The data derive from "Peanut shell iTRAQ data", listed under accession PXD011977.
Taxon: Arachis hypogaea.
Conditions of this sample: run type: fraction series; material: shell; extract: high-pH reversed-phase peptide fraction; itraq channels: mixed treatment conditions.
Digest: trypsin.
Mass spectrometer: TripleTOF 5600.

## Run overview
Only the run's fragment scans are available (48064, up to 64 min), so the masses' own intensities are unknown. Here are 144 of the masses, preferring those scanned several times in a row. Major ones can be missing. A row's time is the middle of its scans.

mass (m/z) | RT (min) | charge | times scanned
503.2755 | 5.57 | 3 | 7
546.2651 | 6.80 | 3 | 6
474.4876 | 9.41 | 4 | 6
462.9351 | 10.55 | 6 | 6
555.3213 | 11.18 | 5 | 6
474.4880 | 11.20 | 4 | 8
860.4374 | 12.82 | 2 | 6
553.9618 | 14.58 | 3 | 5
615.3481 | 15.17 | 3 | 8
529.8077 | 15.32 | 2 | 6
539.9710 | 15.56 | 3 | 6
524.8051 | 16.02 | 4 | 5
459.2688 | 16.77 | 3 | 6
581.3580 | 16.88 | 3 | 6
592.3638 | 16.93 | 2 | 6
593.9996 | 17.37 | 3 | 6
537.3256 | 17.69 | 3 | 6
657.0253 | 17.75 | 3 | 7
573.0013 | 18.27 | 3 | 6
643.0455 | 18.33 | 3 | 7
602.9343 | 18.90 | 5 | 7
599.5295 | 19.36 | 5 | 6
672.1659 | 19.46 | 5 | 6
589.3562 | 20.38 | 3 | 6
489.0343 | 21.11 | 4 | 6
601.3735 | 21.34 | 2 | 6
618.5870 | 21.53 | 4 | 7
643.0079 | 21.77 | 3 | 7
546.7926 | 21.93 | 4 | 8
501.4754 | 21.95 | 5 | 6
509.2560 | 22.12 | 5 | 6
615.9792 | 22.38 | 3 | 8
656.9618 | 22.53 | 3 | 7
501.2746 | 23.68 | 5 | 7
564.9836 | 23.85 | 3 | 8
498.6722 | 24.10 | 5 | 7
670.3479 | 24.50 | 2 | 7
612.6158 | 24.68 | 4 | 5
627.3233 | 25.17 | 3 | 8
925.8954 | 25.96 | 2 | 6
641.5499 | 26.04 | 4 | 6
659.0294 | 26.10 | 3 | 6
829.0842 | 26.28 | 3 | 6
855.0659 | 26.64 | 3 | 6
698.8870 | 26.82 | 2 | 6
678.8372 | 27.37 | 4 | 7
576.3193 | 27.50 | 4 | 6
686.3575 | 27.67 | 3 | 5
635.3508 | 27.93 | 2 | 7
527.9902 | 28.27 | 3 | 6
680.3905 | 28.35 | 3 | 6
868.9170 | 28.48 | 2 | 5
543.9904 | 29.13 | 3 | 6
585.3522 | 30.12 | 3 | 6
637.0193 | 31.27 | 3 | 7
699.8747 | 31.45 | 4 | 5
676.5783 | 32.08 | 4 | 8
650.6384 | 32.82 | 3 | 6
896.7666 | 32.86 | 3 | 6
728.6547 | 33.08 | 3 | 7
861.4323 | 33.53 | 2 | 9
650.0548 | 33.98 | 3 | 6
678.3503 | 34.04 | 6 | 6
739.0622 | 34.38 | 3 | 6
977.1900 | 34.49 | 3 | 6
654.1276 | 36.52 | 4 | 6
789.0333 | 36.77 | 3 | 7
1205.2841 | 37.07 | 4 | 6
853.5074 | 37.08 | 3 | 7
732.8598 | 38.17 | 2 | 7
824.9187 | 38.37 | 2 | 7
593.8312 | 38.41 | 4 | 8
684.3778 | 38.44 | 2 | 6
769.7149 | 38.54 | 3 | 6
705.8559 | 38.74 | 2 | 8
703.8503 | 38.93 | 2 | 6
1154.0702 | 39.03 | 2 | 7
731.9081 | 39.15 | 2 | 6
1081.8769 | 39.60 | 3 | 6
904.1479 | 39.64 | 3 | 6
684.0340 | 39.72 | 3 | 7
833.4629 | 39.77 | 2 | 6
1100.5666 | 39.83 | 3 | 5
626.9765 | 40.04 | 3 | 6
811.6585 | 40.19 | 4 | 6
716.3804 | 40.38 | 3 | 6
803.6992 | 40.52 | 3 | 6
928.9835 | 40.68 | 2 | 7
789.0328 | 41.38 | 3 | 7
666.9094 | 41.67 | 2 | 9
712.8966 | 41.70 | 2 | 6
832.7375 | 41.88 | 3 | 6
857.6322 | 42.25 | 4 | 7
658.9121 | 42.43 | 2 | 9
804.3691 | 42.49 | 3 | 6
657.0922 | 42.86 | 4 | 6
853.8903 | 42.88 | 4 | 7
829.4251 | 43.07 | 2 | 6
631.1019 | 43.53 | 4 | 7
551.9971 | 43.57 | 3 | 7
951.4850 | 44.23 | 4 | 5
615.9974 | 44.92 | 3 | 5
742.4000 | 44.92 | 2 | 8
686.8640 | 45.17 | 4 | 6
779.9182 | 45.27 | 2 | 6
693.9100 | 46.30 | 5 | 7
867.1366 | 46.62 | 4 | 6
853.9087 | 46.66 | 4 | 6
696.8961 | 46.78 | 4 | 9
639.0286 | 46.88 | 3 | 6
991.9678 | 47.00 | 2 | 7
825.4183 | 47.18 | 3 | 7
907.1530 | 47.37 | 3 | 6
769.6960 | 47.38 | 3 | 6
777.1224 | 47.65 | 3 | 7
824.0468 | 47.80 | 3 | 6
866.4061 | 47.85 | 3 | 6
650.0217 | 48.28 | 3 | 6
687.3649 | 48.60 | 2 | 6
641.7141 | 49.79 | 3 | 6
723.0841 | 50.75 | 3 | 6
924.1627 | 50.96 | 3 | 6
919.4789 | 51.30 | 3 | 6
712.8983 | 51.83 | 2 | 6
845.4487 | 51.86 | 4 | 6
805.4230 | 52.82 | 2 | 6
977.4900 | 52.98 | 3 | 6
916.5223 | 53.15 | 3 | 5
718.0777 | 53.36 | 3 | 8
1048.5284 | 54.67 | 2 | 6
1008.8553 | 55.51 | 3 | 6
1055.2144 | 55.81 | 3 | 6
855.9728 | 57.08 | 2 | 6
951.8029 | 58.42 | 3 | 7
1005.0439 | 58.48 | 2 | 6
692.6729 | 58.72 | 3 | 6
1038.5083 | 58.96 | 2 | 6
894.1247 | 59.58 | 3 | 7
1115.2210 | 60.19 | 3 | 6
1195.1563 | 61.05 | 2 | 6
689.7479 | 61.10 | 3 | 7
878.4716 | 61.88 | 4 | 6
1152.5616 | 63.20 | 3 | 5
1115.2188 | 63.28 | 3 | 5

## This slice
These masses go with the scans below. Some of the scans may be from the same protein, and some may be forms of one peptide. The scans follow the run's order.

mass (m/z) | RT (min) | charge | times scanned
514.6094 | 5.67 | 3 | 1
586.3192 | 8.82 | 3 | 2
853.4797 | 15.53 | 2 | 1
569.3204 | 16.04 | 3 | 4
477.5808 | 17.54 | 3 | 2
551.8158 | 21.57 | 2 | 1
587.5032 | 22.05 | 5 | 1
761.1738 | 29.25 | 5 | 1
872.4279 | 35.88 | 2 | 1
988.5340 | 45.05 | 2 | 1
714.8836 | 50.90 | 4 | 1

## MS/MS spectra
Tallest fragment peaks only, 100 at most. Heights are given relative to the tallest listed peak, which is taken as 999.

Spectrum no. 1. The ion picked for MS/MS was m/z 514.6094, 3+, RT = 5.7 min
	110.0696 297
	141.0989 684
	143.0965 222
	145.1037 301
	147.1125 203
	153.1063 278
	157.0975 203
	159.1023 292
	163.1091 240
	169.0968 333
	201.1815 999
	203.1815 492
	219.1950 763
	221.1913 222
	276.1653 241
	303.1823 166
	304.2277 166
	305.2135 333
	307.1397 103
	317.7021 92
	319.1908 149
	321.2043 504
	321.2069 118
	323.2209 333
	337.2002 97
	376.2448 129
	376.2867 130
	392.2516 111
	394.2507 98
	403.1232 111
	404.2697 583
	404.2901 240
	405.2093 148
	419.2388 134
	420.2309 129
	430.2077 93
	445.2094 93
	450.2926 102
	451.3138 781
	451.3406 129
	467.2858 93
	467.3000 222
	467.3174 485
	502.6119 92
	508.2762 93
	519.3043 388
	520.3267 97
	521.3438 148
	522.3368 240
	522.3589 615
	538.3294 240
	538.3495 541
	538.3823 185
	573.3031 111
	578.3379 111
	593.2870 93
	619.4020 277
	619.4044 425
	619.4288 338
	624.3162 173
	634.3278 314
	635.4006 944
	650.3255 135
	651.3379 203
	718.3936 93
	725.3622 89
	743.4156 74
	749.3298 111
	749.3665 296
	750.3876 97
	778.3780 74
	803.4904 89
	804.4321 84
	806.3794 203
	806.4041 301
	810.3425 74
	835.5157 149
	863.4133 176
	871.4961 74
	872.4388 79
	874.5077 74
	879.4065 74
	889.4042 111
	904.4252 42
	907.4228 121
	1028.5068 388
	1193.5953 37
Peptide candidates: no reliable match

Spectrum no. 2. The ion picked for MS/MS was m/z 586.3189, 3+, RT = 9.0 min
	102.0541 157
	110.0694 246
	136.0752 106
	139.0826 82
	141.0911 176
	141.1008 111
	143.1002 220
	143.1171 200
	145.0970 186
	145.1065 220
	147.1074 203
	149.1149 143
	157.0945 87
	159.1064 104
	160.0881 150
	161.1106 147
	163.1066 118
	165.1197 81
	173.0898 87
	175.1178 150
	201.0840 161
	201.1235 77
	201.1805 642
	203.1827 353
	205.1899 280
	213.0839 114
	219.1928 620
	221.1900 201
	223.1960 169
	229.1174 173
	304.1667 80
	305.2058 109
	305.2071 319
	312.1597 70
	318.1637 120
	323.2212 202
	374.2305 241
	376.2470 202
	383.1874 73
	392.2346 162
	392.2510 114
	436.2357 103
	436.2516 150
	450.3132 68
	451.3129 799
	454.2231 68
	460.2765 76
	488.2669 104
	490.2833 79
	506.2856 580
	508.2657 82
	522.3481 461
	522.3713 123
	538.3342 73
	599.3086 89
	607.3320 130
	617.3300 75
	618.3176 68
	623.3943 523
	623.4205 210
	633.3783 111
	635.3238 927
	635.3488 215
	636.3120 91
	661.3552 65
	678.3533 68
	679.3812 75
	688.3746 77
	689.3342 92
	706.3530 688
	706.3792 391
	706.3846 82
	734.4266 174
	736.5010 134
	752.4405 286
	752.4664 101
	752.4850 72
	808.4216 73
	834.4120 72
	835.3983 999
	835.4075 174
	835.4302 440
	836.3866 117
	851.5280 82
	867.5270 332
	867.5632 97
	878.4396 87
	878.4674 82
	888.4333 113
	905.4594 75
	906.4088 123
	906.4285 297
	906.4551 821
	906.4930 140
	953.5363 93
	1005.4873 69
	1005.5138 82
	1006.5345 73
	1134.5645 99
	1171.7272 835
Peptide candidates:
1. (+304.21)-SNEAEAVETAK(+304.21), 99%
From: E2 ubiquitin-conjugating enzyme (Ahy_A03g014773, Q45W77)
Identified fragments: y1 451.3129; y2 522.3481; y3 623.3943; y4 752.4405; y5 851.5280; b1 392.2510; b2 506.2856; b3 635.3238; b4 706.3792; b5 835.4075; b6 906.4551; b7 1005.5138; b8 1134.5645; y4-H2O 734.4266; b3-H2O 617.3300; b4-NH3 689.3342; b6-H2O 888.4333; a3 607.3320; imm(E) 102.0541

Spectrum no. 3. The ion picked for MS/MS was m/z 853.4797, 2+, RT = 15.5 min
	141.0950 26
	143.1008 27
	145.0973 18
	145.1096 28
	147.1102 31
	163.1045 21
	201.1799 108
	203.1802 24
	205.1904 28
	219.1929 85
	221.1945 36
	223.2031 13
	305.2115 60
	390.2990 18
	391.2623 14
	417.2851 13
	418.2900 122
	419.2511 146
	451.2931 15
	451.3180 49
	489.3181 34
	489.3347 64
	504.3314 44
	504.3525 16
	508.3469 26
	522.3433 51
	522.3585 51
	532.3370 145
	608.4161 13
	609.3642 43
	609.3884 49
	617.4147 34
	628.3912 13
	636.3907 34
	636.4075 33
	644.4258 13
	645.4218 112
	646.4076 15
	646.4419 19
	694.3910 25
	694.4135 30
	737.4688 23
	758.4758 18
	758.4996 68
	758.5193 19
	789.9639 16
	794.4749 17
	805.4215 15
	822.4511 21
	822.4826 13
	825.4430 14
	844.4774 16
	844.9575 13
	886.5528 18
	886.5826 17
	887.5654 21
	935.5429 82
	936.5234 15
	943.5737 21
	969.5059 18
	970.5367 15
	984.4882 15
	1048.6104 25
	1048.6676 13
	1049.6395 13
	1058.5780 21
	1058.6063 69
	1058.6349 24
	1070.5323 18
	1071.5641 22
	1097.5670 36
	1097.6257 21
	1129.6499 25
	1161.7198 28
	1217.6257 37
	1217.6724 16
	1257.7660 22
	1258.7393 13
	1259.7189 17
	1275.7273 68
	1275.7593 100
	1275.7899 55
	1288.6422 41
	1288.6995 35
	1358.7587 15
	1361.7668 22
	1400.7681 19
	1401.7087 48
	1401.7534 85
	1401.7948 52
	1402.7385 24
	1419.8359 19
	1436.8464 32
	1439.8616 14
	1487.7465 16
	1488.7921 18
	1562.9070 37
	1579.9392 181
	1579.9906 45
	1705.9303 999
Peptide candidates:
1. (+304.21)-LAFTGSTDTGK(+304.21), 90%
From: aldehyde dehydrogenase (NAD(+)) (Ahy_B03g062736, A0A444ZVP7)
Identified fragments: y1 451.3180; y2 508.3469; y3 609.3884; y7 969.5059; y9 1217.6257; b1 418.2900; b2 489.3347; b3 636.4075; b5 794.4749; b8 1097.5670; a1 390.2990; a3 608.4161; precursor-H2O 2+ 844.4774; precursor-NH3 2+ 844.9575; intact tag 305.2115

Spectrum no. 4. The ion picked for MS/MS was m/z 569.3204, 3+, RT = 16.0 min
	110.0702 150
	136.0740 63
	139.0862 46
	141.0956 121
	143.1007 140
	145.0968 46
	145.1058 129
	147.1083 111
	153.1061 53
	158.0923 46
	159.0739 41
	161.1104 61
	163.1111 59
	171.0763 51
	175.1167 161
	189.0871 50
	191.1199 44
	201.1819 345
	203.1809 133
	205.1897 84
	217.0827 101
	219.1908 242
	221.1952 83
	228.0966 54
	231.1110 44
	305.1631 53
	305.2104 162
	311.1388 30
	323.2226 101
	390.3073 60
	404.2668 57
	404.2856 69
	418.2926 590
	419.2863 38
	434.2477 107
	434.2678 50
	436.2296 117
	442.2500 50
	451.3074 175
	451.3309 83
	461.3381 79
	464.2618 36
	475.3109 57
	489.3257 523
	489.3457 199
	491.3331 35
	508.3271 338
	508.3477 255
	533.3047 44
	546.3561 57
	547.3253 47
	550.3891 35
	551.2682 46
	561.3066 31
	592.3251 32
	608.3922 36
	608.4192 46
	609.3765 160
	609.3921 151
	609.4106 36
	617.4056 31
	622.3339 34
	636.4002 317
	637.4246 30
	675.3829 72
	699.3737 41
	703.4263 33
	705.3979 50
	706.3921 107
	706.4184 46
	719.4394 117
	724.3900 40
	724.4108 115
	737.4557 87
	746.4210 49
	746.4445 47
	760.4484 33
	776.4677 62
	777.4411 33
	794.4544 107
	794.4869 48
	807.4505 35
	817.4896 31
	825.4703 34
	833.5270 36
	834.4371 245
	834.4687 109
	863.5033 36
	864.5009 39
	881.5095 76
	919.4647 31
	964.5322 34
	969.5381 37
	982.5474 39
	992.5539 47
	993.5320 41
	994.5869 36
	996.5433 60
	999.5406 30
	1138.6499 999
Same neutral mass as scan 3, at another charge and at about the same time. Shared peaks include scan 3's b1, b2, b3, b5, y2 and y3.
Peptide candidates:
1. (+304.21)-LAFTGSTDTGK(+304.21), 99%
From: aldehyde dehydrogenase (NAD(+)) (Ahy_B03g062736, A0A444ZVP7)
Identified fragments: y2 508.3477; y3 609.3921; y4 724.4108; y5 825.4703; y7 969.5381; b1 418.2926; b2 489.3257; b3 636.4002; b4 737.4557; b5 794.4869; b6 881.5095; b7 982.5474; y4-H2O 706.3921; y5-H2O 807.4505; b4-H2O 719.4394; b5-H2O 776.4677; b6-H2O 863.5033; b7-H2O 964.5322; a1 390.3073; a2 461.3381; a3 608.4192; b6-H2O M+1 864.5009

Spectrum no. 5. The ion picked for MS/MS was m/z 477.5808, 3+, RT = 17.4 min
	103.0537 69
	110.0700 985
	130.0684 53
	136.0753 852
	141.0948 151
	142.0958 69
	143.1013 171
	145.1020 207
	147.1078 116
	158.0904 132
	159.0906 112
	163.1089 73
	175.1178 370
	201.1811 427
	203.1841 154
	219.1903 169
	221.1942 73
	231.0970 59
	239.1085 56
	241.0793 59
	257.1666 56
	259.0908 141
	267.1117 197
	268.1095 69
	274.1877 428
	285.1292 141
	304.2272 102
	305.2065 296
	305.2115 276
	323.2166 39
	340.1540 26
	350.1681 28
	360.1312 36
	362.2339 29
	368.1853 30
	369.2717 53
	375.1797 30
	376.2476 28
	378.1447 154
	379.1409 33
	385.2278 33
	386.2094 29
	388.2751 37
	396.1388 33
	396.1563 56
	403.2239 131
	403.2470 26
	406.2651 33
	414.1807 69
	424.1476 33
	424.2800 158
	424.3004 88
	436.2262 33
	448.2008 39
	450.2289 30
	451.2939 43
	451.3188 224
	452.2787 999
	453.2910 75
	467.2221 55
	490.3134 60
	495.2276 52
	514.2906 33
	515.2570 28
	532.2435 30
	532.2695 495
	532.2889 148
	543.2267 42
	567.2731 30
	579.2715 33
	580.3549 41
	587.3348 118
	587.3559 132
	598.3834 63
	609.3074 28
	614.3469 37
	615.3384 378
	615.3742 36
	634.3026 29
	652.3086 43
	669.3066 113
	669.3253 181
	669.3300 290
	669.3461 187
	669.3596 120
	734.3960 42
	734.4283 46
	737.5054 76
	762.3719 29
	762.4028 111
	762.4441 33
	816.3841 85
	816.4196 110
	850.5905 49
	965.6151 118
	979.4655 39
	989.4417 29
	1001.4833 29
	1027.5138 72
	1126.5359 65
Peptide candidates:
1. (+304.21)-FYFHEEVR, 99%
From: Mitogen-activated protein kinase (Ahy_B03g061716, A0A444ZRX3)
Identified fragments: y1 175.1178; y2 274.1877; y3 403.2239; y4 532.2695; y5 669.3300; y6 816.3841; y7 979.4655; b1 452.2787; b2 615.3384; b3 762.4028; b4 2+ 450.2289; b6 2+ 579.2715; y1-NH3 158.0904; y3-NH3 386.2094; y5-NH3 652.3086; a1 424.2800; a2 587.3559; a3 734.4283; int EE-CO 231.0970; int EE-H2O 241.0793; int EE 259.0908; imm(H) 110.0700; imm(Y) 136.0753; intact tag 305.2115

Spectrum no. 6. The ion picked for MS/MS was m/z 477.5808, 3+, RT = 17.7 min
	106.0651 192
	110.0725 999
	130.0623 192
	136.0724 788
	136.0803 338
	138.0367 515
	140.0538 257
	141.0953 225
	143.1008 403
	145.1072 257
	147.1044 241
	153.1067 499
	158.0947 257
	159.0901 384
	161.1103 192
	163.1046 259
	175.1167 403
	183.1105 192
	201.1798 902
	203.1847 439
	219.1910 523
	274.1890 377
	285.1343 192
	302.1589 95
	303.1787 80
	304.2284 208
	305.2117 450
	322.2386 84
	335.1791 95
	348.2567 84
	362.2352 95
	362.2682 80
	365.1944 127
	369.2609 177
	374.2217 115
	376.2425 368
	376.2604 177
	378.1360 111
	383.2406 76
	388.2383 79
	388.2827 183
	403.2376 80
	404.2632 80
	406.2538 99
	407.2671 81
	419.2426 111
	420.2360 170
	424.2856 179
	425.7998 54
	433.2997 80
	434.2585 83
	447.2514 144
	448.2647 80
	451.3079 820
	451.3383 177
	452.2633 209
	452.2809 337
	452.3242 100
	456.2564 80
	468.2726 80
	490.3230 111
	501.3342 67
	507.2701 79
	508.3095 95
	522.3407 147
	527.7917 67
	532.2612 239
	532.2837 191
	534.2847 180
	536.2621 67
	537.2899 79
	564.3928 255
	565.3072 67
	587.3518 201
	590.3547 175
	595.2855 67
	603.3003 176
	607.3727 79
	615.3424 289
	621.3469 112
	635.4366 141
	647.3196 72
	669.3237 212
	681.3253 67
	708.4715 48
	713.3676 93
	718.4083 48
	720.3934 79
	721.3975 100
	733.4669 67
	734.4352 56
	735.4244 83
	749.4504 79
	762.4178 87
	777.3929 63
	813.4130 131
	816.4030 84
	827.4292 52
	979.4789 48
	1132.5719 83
Same precursor as scan 5 and at about the same time. Recurring here: scan 5's b1, b2, b3, y1, y2, y5, y6 and y7.
Peptide candidates:
1. (+304.21)-FYFHEEVR, 99%
From: Mitogen-activated protein kinase (Ahy_B03g061716, A0A444ZRX3)
Identified fragments: y1 175.1167; y2 274.1890; y3 403.2376; y5 669.3237; y6 816.4030; y7 979.4789; b1 452.2809; b2 615.3424; b3 762.4178; y1-NH3 158.0947; a1 424.2856; a2 587.3518; imm(H) 110.0725; intact tag 305.2117

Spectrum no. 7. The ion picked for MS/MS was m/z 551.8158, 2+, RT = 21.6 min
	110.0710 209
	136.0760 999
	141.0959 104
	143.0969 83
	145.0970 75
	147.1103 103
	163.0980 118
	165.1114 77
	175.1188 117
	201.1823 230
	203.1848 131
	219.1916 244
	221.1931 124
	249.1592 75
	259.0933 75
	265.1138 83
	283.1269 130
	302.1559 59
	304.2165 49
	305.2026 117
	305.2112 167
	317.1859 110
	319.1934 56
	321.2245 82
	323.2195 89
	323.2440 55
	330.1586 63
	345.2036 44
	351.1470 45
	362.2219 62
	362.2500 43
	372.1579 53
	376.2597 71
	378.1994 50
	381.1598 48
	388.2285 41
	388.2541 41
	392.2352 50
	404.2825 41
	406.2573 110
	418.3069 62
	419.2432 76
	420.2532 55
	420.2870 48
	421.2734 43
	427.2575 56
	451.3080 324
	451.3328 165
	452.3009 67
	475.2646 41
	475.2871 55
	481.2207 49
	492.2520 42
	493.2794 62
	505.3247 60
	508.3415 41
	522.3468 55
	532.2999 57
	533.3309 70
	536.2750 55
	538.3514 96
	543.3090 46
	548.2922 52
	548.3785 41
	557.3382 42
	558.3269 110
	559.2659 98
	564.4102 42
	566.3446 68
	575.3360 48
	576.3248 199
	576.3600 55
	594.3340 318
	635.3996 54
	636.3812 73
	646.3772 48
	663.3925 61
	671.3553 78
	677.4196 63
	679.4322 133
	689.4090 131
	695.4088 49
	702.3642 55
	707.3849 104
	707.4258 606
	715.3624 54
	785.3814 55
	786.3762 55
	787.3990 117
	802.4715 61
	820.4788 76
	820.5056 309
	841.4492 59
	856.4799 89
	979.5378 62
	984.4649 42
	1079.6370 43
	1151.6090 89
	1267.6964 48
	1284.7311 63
Peptide candidates: unknown

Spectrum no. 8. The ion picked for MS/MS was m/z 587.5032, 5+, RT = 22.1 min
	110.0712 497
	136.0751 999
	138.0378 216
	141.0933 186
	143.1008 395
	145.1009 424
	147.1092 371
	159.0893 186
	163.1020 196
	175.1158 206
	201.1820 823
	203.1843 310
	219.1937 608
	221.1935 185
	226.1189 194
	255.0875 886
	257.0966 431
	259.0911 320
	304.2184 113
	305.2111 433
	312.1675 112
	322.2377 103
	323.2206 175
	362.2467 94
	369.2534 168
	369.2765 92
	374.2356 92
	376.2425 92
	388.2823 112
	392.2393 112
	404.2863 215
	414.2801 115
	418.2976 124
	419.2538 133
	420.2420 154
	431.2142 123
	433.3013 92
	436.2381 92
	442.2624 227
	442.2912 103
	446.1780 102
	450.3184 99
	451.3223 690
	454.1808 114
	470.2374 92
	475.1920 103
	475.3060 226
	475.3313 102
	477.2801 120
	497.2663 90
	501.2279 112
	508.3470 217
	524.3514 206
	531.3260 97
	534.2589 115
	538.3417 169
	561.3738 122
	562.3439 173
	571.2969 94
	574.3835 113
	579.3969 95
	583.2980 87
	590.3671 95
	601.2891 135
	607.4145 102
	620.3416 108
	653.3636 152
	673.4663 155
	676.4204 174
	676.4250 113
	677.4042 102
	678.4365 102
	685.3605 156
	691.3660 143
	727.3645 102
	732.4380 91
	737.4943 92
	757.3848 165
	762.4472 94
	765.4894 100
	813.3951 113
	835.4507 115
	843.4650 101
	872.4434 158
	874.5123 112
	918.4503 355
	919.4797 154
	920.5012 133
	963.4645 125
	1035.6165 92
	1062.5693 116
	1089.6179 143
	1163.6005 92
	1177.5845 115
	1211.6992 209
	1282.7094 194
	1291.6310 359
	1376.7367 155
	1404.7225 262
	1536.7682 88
Peptide candidates:
1. (+304.21)-HPDALHSDNIMAYDNAVSAVGK(+304.21), 90%
From: a variant or close relative of Mitogen-activated protein kinase (Ahy_B03g061716, A0A444ZRX3)
Identified fragments: y1 451.3223; y2 508.3470; y3 607.4145; y4 678.4365; y5 765.4894; b7 1062.5693; b8 1177.5845; b9 1291.6310; b9 3+ 431.2142; b10 1404.7225; y5-H2O 2+ 374.2356; y11-NH3 2+ 691.3660; a1 414.2801; a10 1376.7367; imm(H) 110.0712; imm(Y) 136.0751

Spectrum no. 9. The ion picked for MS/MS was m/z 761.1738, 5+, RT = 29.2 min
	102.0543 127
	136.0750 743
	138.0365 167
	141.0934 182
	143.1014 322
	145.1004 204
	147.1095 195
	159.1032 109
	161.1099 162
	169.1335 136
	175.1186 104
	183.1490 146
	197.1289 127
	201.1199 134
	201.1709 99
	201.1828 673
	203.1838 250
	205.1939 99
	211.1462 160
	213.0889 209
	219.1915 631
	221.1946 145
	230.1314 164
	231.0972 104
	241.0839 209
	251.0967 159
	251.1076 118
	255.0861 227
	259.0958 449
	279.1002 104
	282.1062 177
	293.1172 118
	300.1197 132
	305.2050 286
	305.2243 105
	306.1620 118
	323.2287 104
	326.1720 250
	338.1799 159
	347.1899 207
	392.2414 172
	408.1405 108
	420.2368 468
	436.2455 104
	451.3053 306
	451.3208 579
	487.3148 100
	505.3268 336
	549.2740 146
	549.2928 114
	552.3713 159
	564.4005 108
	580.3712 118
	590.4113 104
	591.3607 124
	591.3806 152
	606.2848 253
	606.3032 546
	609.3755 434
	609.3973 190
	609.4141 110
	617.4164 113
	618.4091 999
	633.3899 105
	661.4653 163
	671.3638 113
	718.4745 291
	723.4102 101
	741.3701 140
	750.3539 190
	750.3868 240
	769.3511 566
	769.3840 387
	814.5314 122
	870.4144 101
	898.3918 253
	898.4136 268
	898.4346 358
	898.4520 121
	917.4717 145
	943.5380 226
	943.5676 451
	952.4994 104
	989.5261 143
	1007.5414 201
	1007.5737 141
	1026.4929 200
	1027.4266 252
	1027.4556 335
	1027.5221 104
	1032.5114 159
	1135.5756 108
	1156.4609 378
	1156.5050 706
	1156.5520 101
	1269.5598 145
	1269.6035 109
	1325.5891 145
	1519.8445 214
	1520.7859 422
Peptide candidates:
1. (+304.21)-DEGYEEELLDYEEEDEK(+304.21)APDSVGTK(+304.21), 90%
From: Helicase ATP-binding domain-containing protein (Ahy_B06g085559, A0A444YUY3)
Identified fragments: y1 451.3208; y2 552.3713; y3 609.3973; y7 1007.5737; b1 420.2368; b2 549.2740; b3 606.3032; b5 898.4136; b6 1027.4556; b7 1156.5050; b8 1269.5598; y3-H2O 591.3806; a1 392.2414; a5 870.4144; int PDS 300.1197; int DYE 408.1405; int EK(+304.21)A 633.3899; imm(E) 102.0543; imm(Y) 136.0750

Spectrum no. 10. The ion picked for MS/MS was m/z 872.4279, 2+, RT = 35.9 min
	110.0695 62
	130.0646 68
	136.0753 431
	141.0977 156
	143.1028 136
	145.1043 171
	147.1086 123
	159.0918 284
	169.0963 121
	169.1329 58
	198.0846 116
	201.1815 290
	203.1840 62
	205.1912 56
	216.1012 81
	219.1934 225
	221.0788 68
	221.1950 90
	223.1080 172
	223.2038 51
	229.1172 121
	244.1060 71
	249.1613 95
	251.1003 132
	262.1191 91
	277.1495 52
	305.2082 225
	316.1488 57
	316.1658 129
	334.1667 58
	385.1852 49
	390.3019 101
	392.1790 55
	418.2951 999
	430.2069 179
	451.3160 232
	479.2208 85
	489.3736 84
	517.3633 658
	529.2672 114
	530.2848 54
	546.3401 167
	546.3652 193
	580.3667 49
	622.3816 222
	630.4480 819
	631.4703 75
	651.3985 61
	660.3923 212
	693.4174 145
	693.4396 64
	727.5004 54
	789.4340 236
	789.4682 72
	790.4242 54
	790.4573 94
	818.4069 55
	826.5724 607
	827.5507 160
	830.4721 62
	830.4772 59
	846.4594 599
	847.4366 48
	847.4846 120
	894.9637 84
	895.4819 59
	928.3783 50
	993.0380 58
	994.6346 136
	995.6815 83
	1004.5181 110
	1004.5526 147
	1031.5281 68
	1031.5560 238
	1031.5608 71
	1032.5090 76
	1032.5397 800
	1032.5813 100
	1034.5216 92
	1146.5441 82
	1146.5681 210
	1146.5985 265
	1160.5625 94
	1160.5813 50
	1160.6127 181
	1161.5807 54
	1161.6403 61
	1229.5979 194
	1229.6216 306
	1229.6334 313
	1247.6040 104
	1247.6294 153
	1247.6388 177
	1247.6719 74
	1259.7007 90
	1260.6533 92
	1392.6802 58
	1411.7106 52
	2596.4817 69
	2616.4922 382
Peptide candidates:
1. (+304.21)-LQNEGWQSYLDS, 99%
From: phosphoribosylaminoimidazole carboxylase (Ahy_B09g097121, A0A444XNG7)
Identified fragments: y2 221.0788; y3 334.1667; b1 418.2951; b2 546.3652; b3 660.3923; b4 789.4340; b5 846.4594; b6 1032.5397; b7 1160.6127; b8 1247.6294; y3-H2O 316.1488; y4-H2O 479.2208; b8-H2O 1229.6216; b9-H2O 1392.6802; a1 390.3019; int YLD 392.1790; imm(Y) 136.0753; imm(W) 159.0918

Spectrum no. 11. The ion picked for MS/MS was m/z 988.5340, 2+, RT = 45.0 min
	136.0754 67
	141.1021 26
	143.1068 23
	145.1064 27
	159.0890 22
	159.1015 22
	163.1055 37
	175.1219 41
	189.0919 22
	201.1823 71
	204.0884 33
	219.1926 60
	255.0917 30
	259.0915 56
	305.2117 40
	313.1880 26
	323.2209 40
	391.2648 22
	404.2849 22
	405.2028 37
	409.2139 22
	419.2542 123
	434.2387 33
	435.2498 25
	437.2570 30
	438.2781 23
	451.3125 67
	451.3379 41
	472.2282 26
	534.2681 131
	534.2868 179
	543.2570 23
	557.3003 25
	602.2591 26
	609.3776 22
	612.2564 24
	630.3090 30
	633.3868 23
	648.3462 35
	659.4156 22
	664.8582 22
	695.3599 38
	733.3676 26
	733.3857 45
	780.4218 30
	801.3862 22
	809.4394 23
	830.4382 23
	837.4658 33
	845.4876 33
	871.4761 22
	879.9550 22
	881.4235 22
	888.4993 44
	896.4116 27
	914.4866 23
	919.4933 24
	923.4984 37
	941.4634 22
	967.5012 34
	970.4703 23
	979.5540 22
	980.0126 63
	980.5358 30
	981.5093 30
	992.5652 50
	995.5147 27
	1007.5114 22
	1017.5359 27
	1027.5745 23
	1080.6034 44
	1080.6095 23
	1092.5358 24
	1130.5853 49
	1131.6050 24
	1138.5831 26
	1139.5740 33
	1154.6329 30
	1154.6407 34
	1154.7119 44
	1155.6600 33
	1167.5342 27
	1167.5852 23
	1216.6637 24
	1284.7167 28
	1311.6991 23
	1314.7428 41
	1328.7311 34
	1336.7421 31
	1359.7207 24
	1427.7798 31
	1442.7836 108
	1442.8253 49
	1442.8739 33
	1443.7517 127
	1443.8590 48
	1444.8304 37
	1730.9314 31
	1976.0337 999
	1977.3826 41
Peptide candidates:
1. (+304.21)-NN(+0.98)AQILEQLLETER, 98%
From: GB1/RHD3-type G domain-containing protein (Ahy_A03g011504, A0A445DQX3)
Identified fragments: y1 175.1219; y3 405.2028; y7 888.4993; y8 1017.5359; y9 1130.5853; y12 1442.7836; b1 419.2542; b2 534.2868; b4 733.3857; b8 1216.6637; b10 1442.8253; y5-NH3 630.3090; y9-NH3 2+ 557.3003; b9-H2O 1311.6991; a1 391.2648; precursor-H2O 2+ 979.5540; precursor-NH3 2+ 980.0126

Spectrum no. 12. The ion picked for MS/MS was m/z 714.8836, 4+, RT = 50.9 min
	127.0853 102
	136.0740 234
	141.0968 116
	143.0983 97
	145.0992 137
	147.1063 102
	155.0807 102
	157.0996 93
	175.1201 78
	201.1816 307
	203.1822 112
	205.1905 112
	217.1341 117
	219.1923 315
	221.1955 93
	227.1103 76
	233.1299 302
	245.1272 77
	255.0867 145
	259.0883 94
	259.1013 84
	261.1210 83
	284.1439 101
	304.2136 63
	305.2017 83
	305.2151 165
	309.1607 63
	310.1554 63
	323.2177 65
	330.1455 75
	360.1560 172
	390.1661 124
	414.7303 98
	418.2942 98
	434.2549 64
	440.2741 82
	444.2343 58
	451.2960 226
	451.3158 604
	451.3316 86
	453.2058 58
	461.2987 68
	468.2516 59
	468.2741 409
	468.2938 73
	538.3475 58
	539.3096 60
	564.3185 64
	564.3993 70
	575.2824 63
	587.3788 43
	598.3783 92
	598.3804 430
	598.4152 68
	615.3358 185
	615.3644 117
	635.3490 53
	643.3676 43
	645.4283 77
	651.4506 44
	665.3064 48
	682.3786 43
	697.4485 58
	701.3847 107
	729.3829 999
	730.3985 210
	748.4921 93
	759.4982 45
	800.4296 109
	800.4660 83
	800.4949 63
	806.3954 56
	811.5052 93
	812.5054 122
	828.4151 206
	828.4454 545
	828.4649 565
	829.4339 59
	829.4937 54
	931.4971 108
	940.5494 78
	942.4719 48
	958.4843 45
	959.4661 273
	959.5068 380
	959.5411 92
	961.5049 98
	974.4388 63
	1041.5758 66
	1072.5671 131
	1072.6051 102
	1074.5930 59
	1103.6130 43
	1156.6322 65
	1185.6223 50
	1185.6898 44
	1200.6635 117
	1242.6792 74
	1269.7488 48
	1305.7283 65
Peptide candidates:
1. (+304.21)-YFNVMILGPTQSPYEGGVFK(+304.21) via the M+1 peak, 90%
2. (+304.21)-YFNVMILGPTQ(+0.98)SPYEGGVFK(+304.21), 10%
The extra dalton could be deamidation or an isotope peak.
From: E2 ubiquitin-conjugating enzyme (Ahy_A03g014773, Q45W77)
Identified fragments for the first candidate: y1 451.3158; y2 598.3804; y3 697.4485; y5 811.5052; y6 940.5494; y7 1103.6130; y8 1200.6635; b1 468.2741; b2 615.3358; b3 729.3829; b4 828.4649; b5 959.5068; b6 1072.5671; b8 1242.6792; y9-H2O 2+ 635.3490; y19-H2O 2+ 1185.6223; b5-NH3 942.4719; a1 440.2741; a3 701.3847; a5 931.4971; int PYE 390.1661; imm(Y) 136.0740; y5 M+1 812.5054

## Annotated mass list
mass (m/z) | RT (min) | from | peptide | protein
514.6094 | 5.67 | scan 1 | unknown | -
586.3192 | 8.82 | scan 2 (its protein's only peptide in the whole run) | (+304.21)-SNEAEAVETAK(+304.21) | E2 ubiquitin-conjugating enzyme (Q45W77) (rests on one peptide)
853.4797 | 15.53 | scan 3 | (+304.21)-LAFTGSTDTGK(+304.21) | aldehyde dehydrogenase (NAD(+)) (A0A444ZVP7)
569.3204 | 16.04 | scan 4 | (+304.21)-LAFTGSTDTGK(+304.21) | aldehyde dehydrogenase (NAD(+)) (A0A444ZVP7)
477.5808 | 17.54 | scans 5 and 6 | (+304.21)-FYFHEEVR | Mitogen-activated protein kinase (A0A444ZRX3)
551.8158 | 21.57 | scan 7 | unknown | -
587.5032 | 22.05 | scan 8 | (+304.21)-HPDALHSDNIMAYDNAVSAVGK(+304.21) | a variant or close relative of Mitogen-activated protein kinase (A0A444ZRX3)
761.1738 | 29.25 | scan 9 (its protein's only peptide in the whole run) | (+304.21)-DEGYEEELLDYEEEDEK(+304.21)APDSVGTK(+304.21) | Helicase ATP-binding domain-containing protein (A0A444YUY3) (rests on one peptide)
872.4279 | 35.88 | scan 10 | (+304.21)-LQNEGWQSYLDS | phosphoribosylaminoimidazole carboxylase (A0A444XNG7)
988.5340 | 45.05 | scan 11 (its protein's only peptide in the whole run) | (+304.21)-NN(+0.98)AQILEQLLETER | GB1/RHD3-type G domain-containing protein (A0A445DQX3) (rests on one peptide)
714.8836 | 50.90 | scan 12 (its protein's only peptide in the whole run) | (+304.21)-YFNVMILGPTQSPYEGGVFK(+304.21) via the M+1 peak | E2 ubiquitin-conjugating enzyme (Q45W77) (rests on one peptide)

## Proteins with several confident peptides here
- Scans 2 and 12: 2 peptides of E2 ubiquitin-conjugating enzyme (Ahy_A03g014773, Q45W77). These scans cover residues 36-55 and 133-143 of its 153 residues.
- Scans 5, 6 and 8: 2 peptides of Mitogen-activated protein kinase (Ahy_B03g061716, A0A444ZRX3) or of its close relatives.